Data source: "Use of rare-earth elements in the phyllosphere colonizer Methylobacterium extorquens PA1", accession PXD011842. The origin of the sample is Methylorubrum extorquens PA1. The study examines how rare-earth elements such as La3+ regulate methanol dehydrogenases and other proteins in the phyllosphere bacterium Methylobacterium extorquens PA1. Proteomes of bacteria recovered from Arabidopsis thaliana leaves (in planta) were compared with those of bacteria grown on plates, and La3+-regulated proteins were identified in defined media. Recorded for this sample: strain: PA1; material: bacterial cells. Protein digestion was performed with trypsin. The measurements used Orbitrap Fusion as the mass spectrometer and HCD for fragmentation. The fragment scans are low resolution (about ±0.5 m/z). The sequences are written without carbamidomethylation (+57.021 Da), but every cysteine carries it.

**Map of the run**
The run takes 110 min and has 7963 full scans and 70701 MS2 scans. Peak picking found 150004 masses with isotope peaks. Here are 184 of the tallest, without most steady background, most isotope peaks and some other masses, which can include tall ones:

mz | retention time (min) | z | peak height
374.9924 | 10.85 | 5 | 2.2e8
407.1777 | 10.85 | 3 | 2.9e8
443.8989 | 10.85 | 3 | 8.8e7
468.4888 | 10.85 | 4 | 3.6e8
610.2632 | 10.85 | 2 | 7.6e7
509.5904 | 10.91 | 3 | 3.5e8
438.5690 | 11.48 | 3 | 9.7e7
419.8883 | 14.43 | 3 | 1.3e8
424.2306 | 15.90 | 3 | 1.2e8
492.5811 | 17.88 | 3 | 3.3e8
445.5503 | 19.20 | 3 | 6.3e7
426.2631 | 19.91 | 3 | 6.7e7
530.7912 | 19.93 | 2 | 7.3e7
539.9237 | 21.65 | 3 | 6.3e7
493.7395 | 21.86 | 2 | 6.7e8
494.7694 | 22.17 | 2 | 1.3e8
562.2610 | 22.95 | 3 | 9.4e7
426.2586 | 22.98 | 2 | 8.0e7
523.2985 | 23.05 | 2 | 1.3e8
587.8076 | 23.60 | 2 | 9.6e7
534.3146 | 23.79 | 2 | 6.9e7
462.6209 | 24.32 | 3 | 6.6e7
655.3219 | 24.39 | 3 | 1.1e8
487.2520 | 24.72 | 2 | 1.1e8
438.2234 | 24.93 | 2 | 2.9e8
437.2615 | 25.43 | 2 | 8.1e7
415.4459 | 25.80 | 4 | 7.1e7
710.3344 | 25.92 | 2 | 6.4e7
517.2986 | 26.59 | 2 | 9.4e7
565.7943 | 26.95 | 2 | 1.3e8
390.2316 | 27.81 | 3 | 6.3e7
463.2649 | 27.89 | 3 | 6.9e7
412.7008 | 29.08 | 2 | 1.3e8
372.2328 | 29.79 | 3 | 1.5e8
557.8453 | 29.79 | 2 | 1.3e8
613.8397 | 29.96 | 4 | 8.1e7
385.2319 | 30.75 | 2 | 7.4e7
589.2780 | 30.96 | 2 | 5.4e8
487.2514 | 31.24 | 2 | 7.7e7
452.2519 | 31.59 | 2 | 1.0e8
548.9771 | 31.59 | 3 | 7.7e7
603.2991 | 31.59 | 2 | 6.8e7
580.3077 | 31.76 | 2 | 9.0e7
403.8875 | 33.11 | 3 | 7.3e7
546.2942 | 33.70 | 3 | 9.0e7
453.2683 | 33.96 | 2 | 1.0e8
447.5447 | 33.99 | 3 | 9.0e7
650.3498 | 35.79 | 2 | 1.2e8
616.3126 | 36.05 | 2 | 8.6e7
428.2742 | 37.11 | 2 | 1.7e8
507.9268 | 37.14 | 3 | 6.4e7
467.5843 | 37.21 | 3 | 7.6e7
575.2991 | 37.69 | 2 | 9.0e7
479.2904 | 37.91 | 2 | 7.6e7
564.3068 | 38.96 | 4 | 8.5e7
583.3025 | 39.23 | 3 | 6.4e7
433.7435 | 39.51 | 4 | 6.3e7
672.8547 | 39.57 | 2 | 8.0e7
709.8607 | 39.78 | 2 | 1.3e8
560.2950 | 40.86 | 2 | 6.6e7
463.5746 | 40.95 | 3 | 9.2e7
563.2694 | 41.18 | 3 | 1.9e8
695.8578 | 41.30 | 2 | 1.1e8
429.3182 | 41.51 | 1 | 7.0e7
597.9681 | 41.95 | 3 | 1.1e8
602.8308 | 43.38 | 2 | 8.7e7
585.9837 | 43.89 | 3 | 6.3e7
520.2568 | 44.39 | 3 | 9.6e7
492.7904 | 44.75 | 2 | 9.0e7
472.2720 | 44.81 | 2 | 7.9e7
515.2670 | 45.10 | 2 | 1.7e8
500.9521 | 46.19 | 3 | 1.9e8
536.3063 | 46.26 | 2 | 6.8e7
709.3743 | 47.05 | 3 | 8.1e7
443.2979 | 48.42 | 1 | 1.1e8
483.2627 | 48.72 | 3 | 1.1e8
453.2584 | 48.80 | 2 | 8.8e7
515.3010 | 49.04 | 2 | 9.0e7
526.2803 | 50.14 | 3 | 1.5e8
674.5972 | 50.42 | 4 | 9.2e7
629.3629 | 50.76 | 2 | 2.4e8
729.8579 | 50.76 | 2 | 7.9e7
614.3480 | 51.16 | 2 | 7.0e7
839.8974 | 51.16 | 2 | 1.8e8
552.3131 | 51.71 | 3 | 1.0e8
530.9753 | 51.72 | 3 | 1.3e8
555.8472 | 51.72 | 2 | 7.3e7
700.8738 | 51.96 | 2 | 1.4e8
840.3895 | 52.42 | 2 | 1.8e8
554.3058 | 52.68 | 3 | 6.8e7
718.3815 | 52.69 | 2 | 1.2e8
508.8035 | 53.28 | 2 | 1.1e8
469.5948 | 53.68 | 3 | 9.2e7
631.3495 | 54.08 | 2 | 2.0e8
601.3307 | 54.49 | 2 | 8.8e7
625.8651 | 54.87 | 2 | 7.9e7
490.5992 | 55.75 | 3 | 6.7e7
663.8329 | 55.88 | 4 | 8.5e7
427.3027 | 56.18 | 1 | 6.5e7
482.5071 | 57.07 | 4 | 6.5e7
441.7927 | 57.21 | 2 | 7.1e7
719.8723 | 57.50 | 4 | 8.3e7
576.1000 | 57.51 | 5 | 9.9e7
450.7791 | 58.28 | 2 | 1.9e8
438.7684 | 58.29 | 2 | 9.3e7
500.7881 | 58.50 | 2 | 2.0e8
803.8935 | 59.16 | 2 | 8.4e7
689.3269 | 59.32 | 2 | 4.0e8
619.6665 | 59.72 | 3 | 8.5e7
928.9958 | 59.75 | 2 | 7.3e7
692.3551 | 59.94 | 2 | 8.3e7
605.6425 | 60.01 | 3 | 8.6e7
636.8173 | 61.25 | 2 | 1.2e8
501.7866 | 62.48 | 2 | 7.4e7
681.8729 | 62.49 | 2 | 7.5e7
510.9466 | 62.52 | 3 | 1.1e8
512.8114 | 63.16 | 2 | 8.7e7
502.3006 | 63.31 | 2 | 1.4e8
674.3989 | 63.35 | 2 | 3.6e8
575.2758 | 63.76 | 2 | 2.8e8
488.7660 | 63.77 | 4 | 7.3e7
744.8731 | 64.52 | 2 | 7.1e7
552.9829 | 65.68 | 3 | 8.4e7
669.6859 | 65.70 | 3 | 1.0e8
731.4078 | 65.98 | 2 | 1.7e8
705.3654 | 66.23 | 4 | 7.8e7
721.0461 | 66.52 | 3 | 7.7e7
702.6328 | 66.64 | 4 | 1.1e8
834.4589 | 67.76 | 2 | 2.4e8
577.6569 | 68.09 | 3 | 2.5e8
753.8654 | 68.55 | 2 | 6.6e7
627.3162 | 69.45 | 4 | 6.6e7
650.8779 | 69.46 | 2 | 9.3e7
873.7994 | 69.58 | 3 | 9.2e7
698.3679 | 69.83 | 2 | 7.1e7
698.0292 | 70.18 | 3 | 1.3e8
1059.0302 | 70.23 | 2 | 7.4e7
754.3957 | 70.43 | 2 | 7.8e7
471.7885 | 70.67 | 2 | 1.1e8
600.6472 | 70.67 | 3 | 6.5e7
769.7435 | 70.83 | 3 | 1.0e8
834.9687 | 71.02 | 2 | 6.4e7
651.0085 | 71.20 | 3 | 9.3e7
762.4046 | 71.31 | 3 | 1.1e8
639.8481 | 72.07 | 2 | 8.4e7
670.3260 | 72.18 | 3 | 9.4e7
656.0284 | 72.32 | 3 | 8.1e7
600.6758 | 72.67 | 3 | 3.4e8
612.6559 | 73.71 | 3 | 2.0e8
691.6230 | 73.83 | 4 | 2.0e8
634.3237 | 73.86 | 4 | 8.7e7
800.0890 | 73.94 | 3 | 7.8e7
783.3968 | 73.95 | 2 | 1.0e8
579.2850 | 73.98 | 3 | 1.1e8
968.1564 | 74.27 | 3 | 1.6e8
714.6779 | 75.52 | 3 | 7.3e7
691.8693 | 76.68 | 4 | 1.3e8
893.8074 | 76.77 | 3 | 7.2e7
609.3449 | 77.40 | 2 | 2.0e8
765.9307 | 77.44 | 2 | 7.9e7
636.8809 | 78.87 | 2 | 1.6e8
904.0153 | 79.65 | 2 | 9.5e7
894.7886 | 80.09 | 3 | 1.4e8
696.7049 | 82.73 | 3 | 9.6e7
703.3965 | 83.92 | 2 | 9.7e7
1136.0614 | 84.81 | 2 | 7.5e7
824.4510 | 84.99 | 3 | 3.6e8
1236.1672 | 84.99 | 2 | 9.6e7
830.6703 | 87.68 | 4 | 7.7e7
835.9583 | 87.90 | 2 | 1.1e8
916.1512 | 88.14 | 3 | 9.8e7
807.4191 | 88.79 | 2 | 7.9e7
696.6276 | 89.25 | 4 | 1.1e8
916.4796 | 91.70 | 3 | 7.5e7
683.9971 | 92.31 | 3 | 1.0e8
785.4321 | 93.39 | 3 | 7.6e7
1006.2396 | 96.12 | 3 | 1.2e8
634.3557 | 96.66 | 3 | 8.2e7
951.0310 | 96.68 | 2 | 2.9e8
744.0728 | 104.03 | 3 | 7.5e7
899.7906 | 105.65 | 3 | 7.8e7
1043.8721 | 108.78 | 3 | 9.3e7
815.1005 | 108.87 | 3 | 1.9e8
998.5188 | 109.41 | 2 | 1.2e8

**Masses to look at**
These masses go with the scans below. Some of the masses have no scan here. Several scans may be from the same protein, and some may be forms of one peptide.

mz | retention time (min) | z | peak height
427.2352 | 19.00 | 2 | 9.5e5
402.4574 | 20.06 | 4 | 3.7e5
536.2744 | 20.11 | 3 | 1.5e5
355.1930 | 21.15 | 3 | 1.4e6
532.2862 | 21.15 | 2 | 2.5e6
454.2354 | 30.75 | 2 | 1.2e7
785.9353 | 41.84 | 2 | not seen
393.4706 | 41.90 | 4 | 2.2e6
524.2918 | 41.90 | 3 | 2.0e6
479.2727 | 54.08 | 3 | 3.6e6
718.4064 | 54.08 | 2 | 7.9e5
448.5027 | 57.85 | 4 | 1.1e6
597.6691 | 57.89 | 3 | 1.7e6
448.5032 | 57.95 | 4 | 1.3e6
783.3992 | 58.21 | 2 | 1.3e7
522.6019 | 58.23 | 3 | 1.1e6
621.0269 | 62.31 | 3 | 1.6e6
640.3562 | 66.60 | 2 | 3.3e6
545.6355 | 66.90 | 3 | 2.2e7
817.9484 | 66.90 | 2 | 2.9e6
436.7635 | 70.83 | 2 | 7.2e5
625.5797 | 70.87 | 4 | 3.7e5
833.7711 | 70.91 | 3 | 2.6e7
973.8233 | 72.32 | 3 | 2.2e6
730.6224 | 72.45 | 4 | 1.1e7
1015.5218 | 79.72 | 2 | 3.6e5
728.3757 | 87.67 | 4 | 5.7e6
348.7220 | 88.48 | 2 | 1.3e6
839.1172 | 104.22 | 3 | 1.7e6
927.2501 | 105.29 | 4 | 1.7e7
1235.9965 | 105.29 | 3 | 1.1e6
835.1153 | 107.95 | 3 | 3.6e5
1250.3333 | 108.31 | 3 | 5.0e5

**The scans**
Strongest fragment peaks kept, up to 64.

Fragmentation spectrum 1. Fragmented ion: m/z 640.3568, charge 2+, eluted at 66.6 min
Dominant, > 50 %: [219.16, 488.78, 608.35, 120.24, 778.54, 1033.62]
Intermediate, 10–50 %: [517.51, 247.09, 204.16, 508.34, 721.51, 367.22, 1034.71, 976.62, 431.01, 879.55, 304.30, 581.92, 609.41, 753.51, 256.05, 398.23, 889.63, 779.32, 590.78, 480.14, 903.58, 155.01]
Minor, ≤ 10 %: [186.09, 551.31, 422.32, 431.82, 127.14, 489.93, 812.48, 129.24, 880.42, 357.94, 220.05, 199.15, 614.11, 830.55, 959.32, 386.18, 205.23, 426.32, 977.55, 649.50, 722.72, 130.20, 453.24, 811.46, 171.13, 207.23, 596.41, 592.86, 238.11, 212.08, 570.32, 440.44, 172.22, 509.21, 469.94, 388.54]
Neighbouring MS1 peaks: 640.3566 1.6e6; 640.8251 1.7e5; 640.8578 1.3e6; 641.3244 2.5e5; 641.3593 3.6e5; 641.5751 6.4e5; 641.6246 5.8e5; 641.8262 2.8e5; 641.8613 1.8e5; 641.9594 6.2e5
Ion assignments:
y2 204.16
y3 367.22
y5 551.31
y6 608.35
y7 721.51
y8 778.54
y9 879.55
y9^2 440.44
y10 976.62
y10^2 488.78
y11 1033.62
y11^2 517.51
y12^2 590.78
b2 247.09
b3 304.30
y1-H2O 129.24
y2-H2O 186.09
y11-H2O^2 508.34
y12-H2O^2 581.92
a2 219.16
immonium F 120.24
y6 M+1 609.41
y9 M+1 880.42
y10 M+1 977.55
y11 M+1 1034.71
ID: VFGPTGIGALYGK 0.99

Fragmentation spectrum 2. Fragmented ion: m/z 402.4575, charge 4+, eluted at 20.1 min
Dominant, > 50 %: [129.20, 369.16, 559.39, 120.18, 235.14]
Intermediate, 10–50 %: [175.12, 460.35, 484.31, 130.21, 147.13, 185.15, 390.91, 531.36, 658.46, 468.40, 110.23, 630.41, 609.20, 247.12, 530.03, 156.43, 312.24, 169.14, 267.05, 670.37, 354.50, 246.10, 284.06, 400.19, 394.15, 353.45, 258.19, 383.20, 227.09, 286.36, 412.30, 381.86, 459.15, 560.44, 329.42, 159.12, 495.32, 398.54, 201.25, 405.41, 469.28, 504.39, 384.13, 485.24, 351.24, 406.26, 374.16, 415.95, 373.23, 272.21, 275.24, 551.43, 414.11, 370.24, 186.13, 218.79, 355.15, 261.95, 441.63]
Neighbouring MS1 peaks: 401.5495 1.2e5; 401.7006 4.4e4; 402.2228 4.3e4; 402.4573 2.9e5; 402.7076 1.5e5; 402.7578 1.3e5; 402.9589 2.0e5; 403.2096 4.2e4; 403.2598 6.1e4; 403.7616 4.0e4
Ion assignments:
y1 175.12
y2 312.24
y3 369.16
y3^2 185.15
y4 484.31
y6 670.37
y8^2 468.40
b5 559.39
b7^2 405.41
y3-H2O 351.24
b2-NH3 227.09
b3-H2O 373.23
immonium H 110.23
immonium F 120.18
y3 M+1 370.24
y4 M+1 485.24
ID: KDFPALHQSVN[Deamidated]GHR 0.99

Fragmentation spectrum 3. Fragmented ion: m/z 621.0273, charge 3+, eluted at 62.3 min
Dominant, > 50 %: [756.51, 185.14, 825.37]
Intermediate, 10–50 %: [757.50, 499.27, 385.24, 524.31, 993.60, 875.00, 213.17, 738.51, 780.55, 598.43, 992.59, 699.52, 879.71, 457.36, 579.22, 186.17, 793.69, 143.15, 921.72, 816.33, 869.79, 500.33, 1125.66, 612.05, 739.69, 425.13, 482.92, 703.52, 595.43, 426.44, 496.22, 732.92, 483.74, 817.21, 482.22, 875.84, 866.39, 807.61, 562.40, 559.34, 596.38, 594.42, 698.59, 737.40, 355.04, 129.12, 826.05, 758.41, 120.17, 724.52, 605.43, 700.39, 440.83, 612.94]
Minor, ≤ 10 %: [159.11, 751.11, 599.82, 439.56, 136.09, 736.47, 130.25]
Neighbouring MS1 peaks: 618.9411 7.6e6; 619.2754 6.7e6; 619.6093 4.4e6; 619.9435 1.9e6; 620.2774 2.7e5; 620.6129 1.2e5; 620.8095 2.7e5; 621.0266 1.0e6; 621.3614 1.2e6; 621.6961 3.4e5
Ion assignments:
y3 385.24
y4 499.27
y5 598.43
y6 699.52
y7 756.51
y11 1125.66
y16^2 825.37
b2 213.17
b7 736.47
b8 807.61
b10 992.59
y7-H2O 738.51
a2 185.14
y6 M+1 700.39
y7-H2O M+1 739.69
y7 M+1 757.50
ID: IVSVTHVANALGTVNPIR 0.99

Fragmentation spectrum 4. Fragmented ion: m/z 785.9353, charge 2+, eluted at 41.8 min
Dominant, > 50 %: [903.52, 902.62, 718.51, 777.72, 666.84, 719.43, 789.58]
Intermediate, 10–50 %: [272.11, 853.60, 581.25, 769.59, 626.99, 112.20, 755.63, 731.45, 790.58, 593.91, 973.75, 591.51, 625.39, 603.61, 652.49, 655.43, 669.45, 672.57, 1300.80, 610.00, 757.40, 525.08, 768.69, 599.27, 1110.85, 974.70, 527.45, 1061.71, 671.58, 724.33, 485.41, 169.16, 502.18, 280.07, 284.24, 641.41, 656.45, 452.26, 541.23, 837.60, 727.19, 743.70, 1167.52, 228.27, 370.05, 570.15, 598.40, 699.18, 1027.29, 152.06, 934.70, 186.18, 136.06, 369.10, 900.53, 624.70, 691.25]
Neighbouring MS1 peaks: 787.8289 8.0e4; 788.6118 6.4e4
Ion assignments:
y2 272.11
y6 718.51
y7 789.58
y8 902.62
y8^2 452.26
y9 973.75
y10 1110.85
y11^2 591.51
b2 186.18
b6 598.40
b7 669.45
b9 853.60
b14^2 699.18
y5-H2O 603.61
b2-NH3 169.16
b6-NH3 581.25
a7 or b13-H2O^2 641.41
y9 M+1 974.70
ID: ANGFAHALAPHLVPR 0.99

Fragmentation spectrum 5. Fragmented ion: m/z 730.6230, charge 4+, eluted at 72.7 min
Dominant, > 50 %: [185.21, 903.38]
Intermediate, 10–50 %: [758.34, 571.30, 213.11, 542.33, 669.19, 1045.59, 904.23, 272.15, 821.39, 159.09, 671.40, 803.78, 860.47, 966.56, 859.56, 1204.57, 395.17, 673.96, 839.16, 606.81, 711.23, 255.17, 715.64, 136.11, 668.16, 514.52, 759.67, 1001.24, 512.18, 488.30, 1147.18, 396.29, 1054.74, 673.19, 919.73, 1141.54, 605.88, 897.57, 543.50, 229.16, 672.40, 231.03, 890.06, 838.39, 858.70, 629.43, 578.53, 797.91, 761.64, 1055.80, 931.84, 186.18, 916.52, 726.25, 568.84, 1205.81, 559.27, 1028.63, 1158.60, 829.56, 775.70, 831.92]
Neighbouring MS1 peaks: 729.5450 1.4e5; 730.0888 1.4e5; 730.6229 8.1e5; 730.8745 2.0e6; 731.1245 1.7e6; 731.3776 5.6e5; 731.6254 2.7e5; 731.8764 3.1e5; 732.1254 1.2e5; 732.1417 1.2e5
Ion assignments:
y3 395.17
y4 542.33
y5 671.40
y6 758.34
y7 859.56
y9 1045.59
y10 1158.60
y11^2 629.43
y19^2 1054.74
y21^2 1147.18
y22^3 803.78
y24^3 903.38
b2 213.11
b4 512.18
b15^2 831.92
y10-NH3 1141.54
b9-H2O 966.56
a2 185.21
y22^2 or b11-H2O 1204.57
precursor-H2O^4 726.25
immonium Y 136.11
immonium W 159.09
y4 M+1 543.50
y5 M+1 672.40
ID: LVWLDNAATTHKPQSVIDATSEFYGR 0.99

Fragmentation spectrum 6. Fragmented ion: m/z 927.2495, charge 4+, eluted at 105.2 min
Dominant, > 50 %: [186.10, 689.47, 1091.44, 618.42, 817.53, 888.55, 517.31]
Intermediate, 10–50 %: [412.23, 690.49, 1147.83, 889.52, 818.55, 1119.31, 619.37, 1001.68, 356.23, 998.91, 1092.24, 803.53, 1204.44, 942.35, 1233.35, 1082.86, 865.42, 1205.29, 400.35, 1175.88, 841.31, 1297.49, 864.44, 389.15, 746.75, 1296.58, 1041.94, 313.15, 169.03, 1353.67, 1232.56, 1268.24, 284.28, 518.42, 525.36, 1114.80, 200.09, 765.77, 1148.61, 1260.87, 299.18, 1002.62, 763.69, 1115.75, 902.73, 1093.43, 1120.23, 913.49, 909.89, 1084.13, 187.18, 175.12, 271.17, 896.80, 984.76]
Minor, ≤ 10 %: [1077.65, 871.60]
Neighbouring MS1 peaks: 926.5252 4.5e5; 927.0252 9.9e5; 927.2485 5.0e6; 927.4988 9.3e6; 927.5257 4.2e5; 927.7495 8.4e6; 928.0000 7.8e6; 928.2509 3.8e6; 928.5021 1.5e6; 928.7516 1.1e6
Ion assignments:
y1 175.12
y5 517.31
y6 618.42
y7 689.47
y8 817.53
y9 888.55
y10 1001.68
y11 1114.80
y14^2 763.69
y25^3 909.89
b2 186.10
b3 299.18
b4 356.23
b20^2 1041.94
b21^2 1091.44
b23^2 1232.56
b24^2 1296.58
b25^2 1353.67
b25^3 902.73
b2-NH3 169.03
a3 or y2-NH3 271.17
y5 M+1 518.42
y6 M+1 619.37
y7 M+1 690.49
y8 M+1 818.55
y9 M+1 889.52
y10 M+1 1002.62
y11 M+1 1115.75
ID: ANIGPGDEIIVSTIEHHANIVPWQLLAQATGATIR 0.99

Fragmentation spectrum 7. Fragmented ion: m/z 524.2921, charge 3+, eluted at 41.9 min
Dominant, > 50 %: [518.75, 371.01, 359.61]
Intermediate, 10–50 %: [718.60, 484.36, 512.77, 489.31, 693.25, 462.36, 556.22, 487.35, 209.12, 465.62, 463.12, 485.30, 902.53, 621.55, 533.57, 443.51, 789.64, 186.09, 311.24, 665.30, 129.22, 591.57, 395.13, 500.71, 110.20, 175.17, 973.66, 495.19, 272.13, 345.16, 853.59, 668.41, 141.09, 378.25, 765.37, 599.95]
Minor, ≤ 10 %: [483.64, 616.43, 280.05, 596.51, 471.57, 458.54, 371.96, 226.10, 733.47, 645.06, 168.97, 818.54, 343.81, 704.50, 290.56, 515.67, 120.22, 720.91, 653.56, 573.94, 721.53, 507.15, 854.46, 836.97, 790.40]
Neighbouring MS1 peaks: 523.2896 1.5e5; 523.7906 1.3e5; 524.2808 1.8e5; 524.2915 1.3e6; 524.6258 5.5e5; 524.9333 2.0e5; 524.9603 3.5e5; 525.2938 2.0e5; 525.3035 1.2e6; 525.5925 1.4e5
Same neutral mass as scan 4, in a different charge state and at about the same time. Shared peaks include that scan's b2, b9, y2, y6, y7, y8, y9 and y11^2.
Ion assignments:
y1 175.17
y2 272.13
y4 484.36
y5 621.55
y5^2 311.24
y6 718.60
y6^2 359.61
y7 789.64
y8 902.53
y9 973.66
y9^2 487.35
y10^2 556.22
y11^2 591.57
y12^2 665.30
y13^2 693.25
b2 186.09
b9 853.59
b3-NH3 226.10
y10^3 or y3 371.01
precursor-H2O^3 518.75
immonium H 110.20
immonium F 120.22
y4 M+1 485.30
b9 M+1 854.46
ID: ANGFAHALAPHLVPR 0.99

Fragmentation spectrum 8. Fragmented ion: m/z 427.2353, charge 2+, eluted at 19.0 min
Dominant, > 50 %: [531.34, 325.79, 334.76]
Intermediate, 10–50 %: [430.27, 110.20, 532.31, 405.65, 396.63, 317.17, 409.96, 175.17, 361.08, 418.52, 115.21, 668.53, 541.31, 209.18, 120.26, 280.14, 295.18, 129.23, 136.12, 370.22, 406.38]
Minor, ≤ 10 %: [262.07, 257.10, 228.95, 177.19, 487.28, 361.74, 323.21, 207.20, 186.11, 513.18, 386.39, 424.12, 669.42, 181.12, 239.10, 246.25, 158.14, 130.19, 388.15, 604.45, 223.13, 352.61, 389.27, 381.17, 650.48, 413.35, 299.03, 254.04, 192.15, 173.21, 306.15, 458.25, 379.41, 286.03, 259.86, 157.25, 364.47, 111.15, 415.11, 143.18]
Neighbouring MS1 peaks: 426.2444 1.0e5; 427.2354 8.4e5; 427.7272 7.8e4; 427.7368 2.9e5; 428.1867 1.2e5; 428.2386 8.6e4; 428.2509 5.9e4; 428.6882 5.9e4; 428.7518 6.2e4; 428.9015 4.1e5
Ion assignments:
y1 175.17
y2 246.25
y3 317.17
y4 430.27
y5 531.34
y6 668.53
y6^2 334.76
y7^2 370.22
b1 115.21
b2 186.11
b3 323.21
y4-NH3 413.35
y6-H2O 650.48
y6-H2O^2 325.79
a3 295.18
precursor-H2O^2 418.52
immonium H 110.20
y5 M+1 532.31
y6 M+1 669.42
ID: [Carbamyl]-AAHTLAAR 0.85

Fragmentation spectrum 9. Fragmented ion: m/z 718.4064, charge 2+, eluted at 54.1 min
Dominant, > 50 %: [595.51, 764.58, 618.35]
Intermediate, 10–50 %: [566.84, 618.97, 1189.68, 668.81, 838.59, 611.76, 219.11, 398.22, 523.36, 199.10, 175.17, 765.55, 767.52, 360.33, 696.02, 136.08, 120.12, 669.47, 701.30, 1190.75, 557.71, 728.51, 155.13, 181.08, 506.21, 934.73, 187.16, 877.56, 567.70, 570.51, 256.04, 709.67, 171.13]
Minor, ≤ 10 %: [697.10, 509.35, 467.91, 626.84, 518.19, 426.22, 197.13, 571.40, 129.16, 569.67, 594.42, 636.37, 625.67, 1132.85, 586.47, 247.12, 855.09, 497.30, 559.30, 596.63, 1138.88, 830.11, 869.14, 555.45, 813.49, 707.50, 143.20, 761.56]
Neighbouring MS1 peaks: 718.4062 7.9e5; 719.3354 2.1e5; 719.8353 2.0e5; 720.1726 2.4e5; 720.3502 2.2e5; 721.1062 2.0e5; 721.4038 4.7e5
Against scan 1, this peptide measures about 156.10 Da heavier. Recurring here: scan 1's b2. Moved by the same mass: that scan's y2 to 360.33 (y3 here), y3 to 523.36 (y4 here), y5 to 707.50 (y6 here), y6 to 764.58 (y7 here), y7 to 877.56 (y8 here).
Ion assignments:
y1 175.17
y3 360.33
y4 523.36
y5 636.37
y6 707.50
y7 764.58
y8 877.56
y9 934.73
y9^2 467.91
y11 1132.85
y11^2 566.84
y12 1189.68
y12^2 595.51
b2 247.12
b6 559.30
y5-H2O 618.35
y12-H2O^2 586.47
a2 219.11
precursor-H2O^2 709.67
immonium F 120.12
immonium Y 136.08
y7 M+1 765.55
y12 M+1 1190.75
ID: VFGPTGIGALYGKR 0.99

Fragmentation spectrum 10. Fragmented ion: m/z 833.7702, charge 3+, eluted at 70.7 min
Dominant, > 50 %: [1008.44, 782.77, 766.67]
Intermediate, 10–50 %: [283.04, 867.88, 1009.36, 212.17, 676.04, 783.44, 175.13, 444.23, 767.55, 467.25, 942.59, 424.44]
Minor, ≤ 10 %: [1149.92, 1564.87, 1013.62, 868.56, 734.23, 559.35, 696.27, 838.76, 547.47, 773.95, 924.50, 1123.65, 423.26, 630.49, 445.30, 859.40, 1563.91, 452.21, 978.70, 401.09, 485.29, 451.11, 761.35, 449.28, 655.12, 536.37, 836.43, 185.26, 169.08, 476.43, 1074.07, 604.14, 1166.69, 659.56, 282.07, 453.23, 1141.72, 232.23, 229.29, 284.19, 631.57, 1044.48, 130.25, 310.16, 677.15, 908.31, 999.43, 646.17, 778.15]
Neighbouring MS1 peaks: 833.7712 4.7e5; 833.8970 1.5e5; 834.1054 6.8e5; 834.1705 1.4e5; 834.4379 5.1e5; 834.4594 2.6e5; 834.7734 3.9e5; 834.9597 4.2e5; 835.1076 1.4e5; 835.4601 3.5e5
Ion assignments:
y2 232.23
y4 444.23
y5 559.35
y6 630.49
y9^2 476.43
y11 1123.65
y13^2 655.12
y16 1563.91
y16^2 782.77
y18^2 867.88
y21^2 1008.44
y22^3 696.27
b5 485.29
b2-H2O 185.26
b5-H2O 467.25
y1 or a2 175.13
y15^2 or y23^3 734.23
y24^3 or b8 766.67
y8 or y17^2 838.76
ID: TTPNAPALGLPTGNAGDLAHADLVGR 0.99

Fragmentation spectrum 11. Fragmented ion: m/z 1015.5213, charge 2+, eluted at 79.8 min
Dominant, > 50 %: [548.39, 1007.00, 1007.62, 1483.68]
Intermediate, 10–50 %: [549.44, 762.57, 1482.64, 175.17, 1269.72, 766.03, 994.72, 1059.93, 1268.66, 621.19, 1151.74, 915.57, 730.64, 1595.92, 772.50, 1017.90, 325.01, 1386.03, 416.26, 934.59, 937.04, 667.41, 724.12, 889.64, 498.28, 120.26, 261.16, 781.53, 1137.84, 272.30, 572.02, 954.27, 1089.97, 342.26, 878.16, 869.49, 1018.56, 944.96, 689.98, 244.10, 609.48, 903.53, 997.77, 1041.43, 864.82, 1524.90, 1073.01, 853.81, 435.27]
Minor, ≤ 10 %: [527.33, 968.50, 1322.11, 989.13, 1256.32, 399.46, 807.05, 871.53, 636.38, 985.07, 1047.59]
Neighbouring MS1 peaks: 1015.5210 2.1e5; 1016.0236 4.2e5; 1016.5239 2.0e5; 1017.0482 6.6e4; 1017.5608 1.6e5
Ion assignments:
y1 175.17
y3 435.27
y4 548.39
y6 762.57
b3 272.30
b11 1268.66
b13 1482.64
b14 1595.92
a3 244.10
precursor-H2O^2 1007.00
immonium F 120.26
y4 M+1 549.44
ID: ASLAFYNTREDVDLFLR 0.90

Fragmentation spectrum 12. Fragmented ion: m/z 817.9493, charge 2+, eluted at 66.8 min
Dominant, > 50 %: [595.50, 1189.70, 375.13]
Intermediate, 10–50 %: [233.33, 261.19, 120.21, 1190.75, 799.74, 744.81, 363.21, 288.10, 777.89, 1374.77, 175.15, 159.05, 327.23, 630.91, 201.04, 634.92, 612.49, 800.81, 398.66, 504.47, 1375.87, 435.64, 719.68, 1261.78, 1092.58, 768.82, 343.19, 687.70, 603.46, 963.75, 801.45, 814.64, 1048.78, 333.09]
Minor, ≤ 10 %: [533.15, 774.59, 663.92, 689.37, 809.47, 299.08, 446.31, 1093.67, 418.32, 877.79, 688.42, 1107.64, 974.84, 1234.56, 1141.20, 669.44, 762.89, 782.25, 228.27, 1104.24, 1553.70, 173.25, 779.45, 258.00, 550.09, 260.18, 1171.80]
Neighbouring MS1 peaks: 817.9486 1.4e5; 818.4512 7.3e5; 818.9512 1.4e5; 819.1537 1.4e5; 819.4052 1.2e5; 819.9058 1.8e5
Ion assignments:
y1 175.15
y2 288.10
y9 1092.58
y10 1189.70
y10^2 595.50
y11^2 630.91
y12 1374.77
b2 261.19
b3 375.13
b4 446.31
y10-H2O 1171.80
a2 233.33
a4 or y3-NH3 418.32
y9 M+1 1093.67
y10 M+1 1190.75
y12 M+1 1375.87
ID: FLNAPSKDDIVFLR 0.99

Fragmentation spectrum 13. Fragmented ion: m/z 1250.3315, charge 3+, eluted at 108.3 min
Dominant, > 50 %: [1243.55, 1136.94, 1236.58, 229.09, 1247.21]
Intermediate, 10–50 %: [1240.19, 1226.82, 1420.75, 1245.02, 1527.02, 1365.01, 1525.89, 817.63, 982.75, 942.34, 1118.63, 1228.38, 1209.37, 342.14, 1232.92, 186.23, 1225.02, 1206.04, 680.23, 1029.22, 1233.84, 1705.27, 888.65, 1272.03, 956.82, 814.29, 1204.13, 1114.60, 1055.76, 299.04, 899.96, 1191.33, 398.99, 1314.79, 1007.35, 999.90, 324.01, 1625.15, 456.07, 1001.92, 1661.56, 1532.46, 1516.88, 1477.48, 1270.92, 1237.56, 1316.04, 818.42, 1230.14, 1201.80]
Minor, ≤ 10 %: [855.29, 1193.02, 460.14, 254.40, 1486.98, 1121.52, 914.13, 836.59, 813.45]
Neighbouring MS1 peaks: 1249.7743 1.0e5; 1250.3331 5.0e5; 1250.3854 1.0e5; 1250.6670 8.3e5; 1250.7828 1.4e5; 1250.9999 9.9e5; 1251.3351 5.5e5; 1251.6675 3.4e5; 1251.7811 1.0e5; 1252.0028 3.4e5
Ion assignments:
y4 460.14
y11 1114.60
y14 1525.89
y23^2 1270.92
y26^2 1420.75
y32^3 1136.94
b2 229.09
b3 342.14
b17^2 914.13
y28-H2O^2 1532.46
b23^3 or b16-H2O^2 836.59
y14 M+1 1527.02
ID: [Carbamyl]-ANIGPGDEIIVSTIEHHANIVPWQLLAQATGATIR 0.40

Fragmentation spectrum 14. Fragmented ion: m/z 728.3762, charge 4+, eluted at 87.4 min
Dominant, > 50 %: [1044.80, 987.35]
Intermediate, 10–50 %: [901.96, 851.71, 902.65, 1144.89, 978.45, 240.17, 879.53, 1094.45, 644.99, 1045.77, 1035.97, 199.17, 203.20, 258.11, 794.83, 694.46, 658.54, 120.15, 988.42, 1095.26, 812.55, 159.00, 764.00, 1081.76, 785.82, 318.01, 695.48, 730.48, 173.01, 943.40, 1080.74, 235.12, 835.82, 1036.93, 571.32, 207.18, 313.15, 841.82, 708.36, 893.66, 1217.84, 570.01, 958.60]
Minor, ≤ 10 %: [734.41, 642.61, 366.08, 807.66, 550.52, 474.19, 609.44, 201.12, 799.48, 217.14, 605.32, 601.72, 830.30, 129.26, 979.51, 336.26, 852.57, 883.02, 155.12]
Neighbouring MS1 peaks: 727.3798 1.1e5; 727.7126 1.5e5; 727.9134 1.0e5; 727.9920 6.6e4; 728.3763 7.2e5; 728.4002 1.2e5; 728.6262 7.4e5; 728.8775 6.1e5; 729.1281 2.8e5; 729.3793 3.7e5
Ion assignments:
y8 830.30
y9 943.40
y10 1080.74
y11^2 609.44
y12^2 644.99
y15^2 794.83
y16^2 851.71
y17^2 901.96
y18^2 958.60
y19^2 987.35
y19^3 658.54
y20^2 1044.80
y21^2 1094.45
y22^2 1144.89
b2 159.00
b3 258.11
b3-H2O 240.17
b6-H2O or b12^2 605.32
y13^2 or b20^3 694.46
immonium F 120.15
ID: ASVMSFTVDGLTNEAVAHHLDSLGIAVR 0.99

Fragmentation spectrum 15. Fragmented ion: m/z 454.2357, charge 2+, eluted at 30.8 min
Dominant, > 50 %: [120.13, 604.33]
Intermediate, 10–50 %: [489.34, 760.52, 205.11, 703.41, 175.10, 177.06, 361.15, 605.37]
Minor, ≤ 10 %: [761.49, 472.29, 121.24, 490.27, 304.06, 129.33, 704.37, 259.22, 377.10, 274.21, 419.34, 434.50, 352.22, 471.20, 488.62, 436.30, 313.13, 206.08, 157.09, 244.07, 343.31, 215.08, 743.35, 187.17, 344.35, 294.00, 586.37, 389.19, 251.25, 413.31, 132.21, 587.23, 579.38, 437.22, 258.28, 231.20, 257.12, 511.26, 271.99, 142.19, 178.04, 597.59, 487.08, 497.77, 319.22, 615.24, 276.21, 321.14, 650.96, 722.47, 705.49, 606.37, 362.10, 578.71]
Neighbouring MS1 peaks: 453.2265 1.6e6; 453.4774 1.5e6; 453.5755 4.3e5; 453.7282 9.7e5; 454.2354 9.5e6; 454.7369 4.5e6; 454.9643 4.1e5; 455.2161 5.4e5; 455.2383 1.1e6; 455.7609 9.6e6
Ion assignments:
y1 175.10
y2 274.21
y3 361.15
y4 489.34
y5 604.33
y6 703.41
y6^2 352.22
y7 760.52
b2 205.11
b4 419.34
y1-H2O 157.09
y4-H2O 471.20
y4-NH3 472.29
y5-H2O 586.37
y7-NH3 743.35
b2-H2O 187.17
a2 177.06
y3 M+1 362.10
y4 M+1 490.27
y5 M+1 605.37
y6 M+1 704.37
y7 M+1 761.49
ID: FGVDQSVR 0.99

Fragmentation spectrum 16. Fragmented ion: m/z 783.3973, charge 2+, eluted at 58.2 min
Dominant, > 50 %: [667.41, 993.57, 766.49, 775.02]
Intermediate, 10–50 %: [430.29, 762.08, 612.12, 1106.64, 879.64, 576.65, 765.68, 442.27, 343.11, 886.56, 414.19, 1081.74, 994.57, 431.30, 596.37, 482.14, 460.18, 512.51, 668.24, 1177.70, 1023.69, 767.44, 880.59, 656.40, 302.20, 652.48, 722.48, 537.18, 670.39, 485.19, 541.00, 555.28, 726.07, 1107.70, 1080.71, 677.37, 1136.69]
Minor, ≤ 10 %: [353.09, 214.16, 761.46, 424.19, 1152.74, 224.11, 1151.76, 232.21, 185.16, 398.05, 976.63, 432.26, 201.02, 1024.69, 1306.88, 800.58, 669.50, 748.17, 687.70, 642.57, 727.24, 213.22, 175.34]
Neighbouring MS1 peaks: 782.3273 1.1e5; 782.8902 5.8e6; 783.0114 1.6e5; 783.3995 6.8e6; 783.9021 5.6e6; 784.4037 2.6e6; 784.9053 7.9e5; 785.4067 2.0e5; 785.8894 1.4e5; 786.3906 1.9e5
Ion assignments:
y1 175.34
y5 596.37
y6 667.41
y7 766.49
y8 879.64
y9 993.57
y10 1106.64
y11 1177.70
b5 460.18
b8 800.58
y2-H2O 214.16
b5-H2O 442.27
b6-H2O 555.28
b7-H2O 669.50
b7-NH3 670.39
y2 or a3 232.21
y6 M+1 668.24
y7 M+1 767.44
y8 M+1 880.59
y9 M+1 994.57
y10 M+1 1107.70
ID: GTTEAINLVANSYGR 0.99

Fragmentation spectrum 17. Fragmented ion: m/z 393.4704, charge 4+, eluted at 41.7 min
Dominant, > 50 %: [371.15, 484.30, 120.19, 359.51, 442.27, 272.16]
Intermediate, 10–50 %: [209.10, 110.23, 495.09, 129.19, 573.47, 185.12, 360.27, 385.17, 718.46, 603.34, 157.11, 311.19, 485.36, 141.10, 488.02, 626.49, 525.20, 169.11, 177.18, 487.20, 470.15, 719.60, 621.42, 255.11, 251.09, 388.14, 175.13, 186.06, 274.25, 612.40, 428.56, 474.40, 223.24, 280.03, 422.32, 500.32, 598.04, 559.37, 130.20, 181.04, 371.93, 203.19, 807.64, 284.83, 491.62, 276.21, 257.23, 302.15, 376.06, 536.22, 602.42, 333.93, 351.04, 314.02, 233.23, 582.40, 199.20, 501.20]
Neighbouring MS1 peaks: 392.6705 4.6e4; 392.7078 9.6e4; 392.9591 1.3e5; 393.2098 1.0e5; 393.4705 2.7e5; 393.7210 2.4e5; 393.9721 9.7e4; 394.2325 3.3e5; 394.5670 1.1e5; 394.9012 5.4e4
The same neutral mass as scan 7, at another charge and at about the same time. Recurring here: scan 7's y1, y2, y4, y5, y6 and y9^2.
Ion assignments:
y1 175.13
y2 272.16
y3 371.15
y4 484.30
y5 621.42
y6 718.46
y9^2 487.20
y1-H2O 157.11
y2-NH3 255.11
y5-H2O 603.34
immonium H 110.23
immonium F 120.19
y4 M+1 485.36
ID: ANGFAHALAPHLVPR 0.99

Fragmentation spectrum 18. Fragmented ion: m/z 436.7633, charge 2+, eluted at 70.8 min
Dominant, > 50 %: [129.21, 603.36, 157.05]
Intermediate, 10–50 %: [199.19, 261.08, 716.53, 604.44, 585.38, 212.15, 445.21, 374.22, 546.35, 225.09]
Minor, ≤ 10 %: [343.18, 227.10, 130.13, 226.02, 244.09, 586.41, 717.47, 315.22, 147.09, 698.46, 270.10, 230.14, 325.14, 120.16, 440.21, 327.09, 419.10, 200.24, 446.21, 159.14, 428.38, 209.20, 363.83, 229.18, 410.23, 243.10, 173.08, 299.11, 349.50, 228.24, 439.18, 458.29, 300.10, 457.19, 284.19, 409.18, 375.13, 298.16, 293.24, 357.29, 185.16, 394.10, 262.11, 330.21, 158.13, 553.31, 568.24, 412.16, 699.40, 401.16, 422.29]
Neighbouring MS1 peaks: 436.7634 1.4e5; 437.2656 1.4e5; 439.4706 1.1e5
Ion assignments:
y1 147.09
y2 261.08
y3 374.22
y4 445.21
y5 546.35
y6 603.36
y7 716.53
b1 157.05
b2 270.10
b3 327.09
y2-H2O 243.10
y2-NH3 244.09
y6-H2O 585.38
b4-H2O 410.23
a3 299.11
a1 or y1-H2O 129.21
y3 M+1 375.13
y4 M+1 446.21
y6-H2O M+1 586.41
y6 M+1 604.44
y7 M+1 717.47
ID: [Carbamyl]-LIGTALNK 0.85

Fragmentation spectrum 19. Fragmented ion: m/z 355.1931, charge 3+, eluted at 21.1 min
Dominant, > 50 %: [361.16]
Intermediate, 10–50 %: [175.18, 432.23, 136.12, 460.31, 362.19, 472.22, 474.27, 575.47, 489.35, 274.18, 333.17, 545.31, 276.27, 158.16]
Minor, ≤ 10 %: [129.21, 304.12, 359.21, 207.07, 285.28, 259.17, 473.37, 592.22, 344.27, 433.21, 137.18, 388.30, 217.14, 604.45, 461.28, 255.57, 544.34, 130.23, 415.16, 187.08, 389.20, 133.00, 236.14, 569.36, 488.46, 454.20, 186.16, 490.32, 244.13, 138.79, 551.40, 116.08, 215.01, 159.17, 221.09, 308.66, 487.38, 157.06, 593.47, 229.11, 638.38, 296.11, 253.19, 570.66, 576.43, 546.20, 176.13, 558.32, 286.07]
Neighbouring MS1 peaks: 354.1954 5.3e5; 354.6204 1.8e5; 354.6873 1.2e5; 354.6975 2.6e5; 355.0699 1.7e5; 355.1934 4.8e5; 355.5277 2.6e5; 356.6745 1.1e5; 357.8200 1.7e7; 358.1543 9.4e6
Relative to scan 15, the neutral mass is about 156.10 Da heavier. The peaks in common include that scan's y1, y2, y4 and y5. Moved by the same mass: scan 15's b4 to 575.47 (b5 here).
Ion assignments:
y1 175.18
y2 274.18
y4 489.35
y5 604.45
b2 304.12
b4 460.31
b5 575.47
y1-NH3 158.16
y4-NH3 472.22
a1 129.21
a2 276.27
a3 333.17
y3 or b3 361.16
b4 M+1 461.28
y4-NH3 M+1 473.37
y4 M+1 490.32
b5 M+1 576.43
ID: RFGVDQSVR 0.99

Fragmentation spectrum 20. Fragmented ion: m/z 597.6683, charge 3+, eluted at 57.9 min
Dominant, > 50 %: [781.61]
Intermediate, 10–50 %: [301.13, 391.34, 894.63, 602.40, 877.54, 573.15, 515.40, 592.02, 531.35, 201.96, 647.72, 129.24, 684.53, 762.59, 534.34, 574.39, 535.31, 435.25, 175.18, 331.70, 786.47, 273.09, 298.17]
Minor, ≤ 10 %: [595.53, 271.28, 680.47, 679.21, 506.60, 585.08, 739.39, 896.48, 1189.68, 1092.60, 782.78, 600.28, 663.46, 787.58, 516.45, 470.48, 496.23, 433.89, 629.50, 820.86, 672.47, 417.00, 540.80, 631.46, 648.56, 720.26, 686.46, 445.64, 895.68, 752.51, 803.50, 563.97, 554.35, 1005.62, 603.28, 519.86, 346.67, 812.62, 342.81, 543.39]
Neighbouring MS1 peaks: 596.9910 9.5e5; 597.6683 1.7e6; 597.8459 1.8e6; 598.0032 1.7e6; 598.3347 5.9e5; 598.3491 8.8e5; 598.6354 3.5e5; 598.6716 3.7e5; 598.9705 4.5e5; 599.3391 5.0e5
Compared with scan 12, the neutral mass is about 156.10 Da heavier. Shared peaks include scan 12's y1, y9, y10 and y10^2. Shifted by that mass: scan 12's b3 to 531.35 (b4 here), b4 to 602.40 (b5 here).
Ion assignments:
y1 175.18
y3 435.25
y4 534.34
y6 762.59
y7 877.54
y8 1005.62
y9 1092.60
y10 1189.68
y10^2 595.53
b4 531.35
b5 602.40
b7 786.47
b9^2 515.40
b10^2 573.15
b13^2 752.51
y2-NH3 271.28
y10-H2O^3 391.34
b8-H2O 896.48
b9-H2O^2 506.60
b10-H2O^2 563.97
a1 129.24
b12^2 or y12-H2O^2 679.21
precursor-H2O^3 592.02
b5 M+1 603.28
b7 M+1 787.58
ID: RFLNAPSKDDIVFLR 0.99

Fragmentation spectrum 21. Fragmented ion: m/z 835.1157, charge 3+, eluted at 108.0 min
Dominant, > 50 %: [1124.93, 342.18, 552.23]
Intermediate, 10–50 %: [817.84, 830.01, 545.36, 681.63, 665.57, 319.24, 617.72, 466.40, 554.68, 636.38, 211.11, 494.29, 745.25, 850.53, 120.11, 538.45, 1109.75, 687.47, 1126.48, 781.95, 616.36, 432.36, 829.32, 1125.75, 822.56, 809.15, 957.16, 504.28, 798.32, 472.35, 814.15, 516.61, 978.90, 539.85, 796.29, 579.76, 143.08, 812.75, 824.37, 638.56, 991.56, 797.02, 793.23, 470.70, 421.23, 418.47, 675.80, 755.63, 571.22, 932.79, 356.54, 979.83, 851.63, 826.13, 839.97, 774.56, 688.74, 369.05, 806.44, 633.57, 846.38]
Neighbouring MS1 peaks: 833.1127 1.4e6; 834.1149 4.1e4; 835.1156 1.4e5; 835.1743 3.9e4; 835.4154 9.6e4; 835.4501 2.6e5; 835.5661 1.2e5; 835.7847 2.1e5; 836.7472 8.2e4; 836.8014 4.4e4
Ion assignments:
y3 319.24
y4 432.36
y5 545.36
y7 687.47
y8 850.53
y20^2 1124.93
b1 143.08
y6 or b11-H2O^2 616.36
precursor-H2O^3 829.32
immonium F 120.11
y8 M+1 851.63
ID: [Carbamyl]-VIPVNDRGEIIFEQYAALLSGR 0.85

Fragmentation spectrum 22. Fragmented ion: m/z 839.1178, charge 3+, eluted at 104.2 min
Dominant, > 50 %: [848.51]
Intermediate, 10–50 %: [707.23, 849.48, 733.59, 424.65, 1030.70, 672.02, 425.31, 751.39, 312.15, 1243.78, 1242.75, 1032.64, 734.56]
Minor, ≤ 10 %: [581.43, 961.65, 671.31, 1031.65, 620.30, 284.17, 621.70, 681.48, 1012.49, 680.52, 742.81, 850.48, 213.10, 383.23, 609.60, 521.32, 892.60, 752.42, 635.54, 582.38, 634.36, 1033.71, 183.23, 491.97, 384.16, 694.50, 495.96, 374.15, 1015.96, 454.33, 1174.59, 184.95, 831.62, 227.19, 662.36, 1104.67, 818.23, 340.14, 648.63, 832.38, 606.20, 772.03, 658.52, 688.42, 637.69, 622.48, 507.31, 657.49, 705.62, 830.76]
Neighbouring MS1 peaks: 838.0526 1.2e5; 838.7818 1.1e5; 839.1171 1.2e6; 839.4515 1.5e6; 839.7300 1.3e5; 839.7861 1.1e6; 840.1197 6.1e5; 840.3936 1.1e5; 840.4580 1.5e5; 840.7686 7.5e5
Ion assignments:
y2 312.15
y3 425.31
y6 694.50
y7 751.39
y8 848.51
y8^2 424.65
y9 961.65
y10 1032.64
y12 1174.59
b3 340.14
b5 634.36
b9 1030.70
b11 1242.75
b13^2 707.23
a2 183.23
b6 or b14-H2O^2 733.59
y7 M+1 752.42
y8 M+1 849.48
b9 M+1 1031.65
y10 M+1 1033.71
ID: LPEFFVPSLPDVAAAIPGGPDLHR 0.99

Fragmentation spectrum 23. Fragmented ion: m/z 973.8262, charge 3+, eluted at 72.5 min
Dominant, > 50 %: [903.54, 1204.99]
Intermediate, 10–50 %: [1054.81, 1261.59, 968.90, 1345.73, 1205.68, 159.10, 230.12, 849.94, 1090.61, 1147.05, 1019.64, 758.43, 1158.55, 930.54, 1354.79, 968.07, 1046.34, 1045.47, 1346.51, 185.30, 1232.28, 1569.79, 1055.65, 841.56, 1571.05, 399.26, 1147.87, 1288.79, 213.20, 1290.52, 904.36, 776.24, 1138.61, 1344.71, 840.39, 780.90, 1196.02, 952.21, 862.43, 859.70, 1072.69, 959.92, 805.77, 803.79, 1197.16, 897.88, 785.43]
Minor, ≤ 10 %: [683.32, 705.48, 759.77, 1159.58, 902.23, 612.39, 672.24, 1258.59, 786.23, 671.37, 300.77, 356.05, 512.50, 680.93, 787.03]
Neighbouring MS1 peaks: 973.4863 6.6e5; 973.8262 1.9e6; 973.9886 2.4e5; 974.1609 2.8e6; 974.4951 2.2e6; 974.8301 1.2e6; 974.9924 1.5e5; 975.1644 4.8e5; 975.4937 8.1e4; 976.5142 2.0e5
Same neutral mass as scan 5, in a different charge state and at about the same time. Recurring here: scan 5's b2, y5, y6, y9, y10, y19^2, y21^2 and y24^3.
Ion assignments:
y5 671.37
y6 758.43
y8 930.54
y9 1045.47
y10 1158.55
y12 1344.71
y14 1569.79
y14^2 785.43
y17^2 968.90
y19^2 1054.81
y21^2 1147.05
y22^2 1204.99
y23^2 1261.59
y24^3 903.54
b2 213.20
b3 399.26
b11-NH3 1205.68
b20-H2O^2 1072.69
precursor-H2O^3 968.07
immonium W 159.10
y10 M+1 1159.58
ID: LVWLDNAATTHKPQSVIDATSEFYGR 0.99

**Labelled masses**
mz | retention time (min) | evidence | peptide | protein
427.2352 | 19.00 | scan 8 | [Carbamyl]-AAHTLAAR | cysteine desulfurase (A0AAX3WM19)
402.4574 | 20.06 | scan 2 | KDFPALHQSVN[Deamidated]GHR | cysteine desulfurase (A0AAX3WM19)
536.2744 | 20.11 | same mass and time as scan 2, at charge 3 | KDFPALHQSVN[Deamidated]GHR | cysteine desulfurase (A0AAX3WM19)
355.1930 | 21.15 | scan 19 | RFGVDQSVR | cysteine desulfurase (A0AAX3WM19)
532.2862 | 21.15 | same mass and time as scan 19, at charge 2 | RFGVDQSVR | cysteine desulfurase (A0AAX3WM19)
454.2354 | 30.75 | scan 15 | FGVDQSVR | cysteine desulfurase (A0AAX3WM19)
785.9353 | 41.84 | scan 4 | ANGFAHALAPHLVPR | cysteine desulfurase (A0AAX3WM19)
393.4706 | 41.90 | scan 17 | ANGFAHALAPHLVPR | cysteine desulfurase (A0AAX3WM19)
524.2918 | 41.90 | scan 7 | ANGFAHALAPHLVPR | cysteine desulfurase (A0AAX3WM19)
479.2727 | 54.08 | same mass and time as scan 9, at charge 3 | VFGPTGIGALYGKR | cysteine desulfurase (A0AAX3WM19)
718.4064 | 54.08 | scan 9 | VFGPTGIGALYGKR | cysteine desulfurase (A0AAX3WM19)
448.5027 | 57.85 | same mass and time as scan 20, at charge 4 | RFLNAPSKDDIVFLR | cysteine desulfurase (A0AAX3WM19)
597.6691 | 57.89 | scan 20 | RFLNAPSKDDIVFLR | cysteine desulfurase (A0AAX3WM19)
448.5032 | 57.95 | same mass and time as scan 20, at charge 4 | RFLNAPSKDDIVFLR | cysteine desulfurase (A0AAX3WM19)
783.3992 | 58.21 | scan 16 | GTTEAINLVANSYGR | cysteine desulfurase (A0AAX3WM19)
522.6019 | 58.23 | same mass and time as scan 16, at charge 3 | GTTEAINLVANSYGR | cysteine desulfurase (A0AAX3WM19)
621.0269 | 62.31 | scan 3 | IVSVTHVANALGTVNPIR | cysteine desulfurase (A0AAX3WM19)
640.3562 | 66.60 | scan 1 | VFGPTGIGALYGK | cysteine desulfurase (A0AAX3WM19)
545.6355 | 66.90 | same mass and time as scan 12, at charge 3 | FLNAPSKDDIVFLR | cysteine desulfurase (A0AAX3WM19)
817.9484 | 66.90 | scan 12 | FLNAPSKDDIVFLR | cysteine desulfurase (A0AAX3WM19)
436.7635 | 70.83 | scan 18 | [Carbamyl]-LIGTALNK | cysteine desulfurase (A0AAX3WM19)
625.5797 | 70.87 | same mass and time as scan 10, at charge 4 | TTPNAPALGLPTGNAGDLAHADLVGR | cysteine desulfurase (A0AAX3WM19)
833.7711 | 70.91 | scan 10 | TTPNAPALGLPTGNAGDLAHADLVGR | cysteine desulfurase (A0AAX3WM19)
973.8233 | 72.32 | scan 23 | LVWLDNAATTHKPQSVIDATSEFYGR | cysteine desulfurase (A0AAX3WM19)
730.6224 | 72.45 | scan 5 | LVWLDNAATTHKPQSVIDATSEFYGR | cysteine desulfurase (A0AAX3WM19)
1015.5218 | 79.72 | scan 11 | ASLAFYNTREDVDLFLR | cysteine desulfurase (A0AAX3WM19)
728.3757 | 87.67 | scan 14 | ASVMSFTVDGLTNEAVAHHLDSLGIAVR | cysteine desulfurase (A0AAX3WM19)
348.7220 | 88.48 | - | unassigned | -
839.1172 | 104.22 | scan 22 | LPEFFVPSLPDVAAAIPGGPDLHR | a variant or close relative of cysteine desulfurase (A0AAX3WM19)
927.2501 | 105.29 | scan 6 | ANIGPGDEIIVSTIEHHANIVPWQLLAQATGATIR | cysteine desulfurase (A0AAX3WM19)
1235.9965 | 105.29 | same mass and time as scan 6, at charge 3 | ANIGPGDEIIVSTIEHHANIVPWQLLAQATGATIR | cysteine desulfurase (A0AAX3WM19)
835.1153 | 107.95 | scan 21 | [Carbamyl]-VIPVNDRGEIIFEQYAALLSGR | cysteine desulfurase (A0AAX3WM19)
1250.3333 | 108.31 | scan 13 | [Carbamyl]-ANIGPGDEIIVSTIEHHANIVPWQLLAQATGATIR (only a guess) | cysteine desulfurase (A0AAX3WM19), if the peptide is right

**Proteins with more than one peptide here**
- Scans 1, 2, 3, 4, 5, 6, 7, 8, 9, 10, 11, 12, 14, 15, 16, 17, 18, 19, 20, 21, 22 and 23: 19 peptides of cysteine desulfurase (KEC54_06695, A0AAX3WM19, Methylorubrum extorquens) or of its close relatives. Scan 13 may belong here too.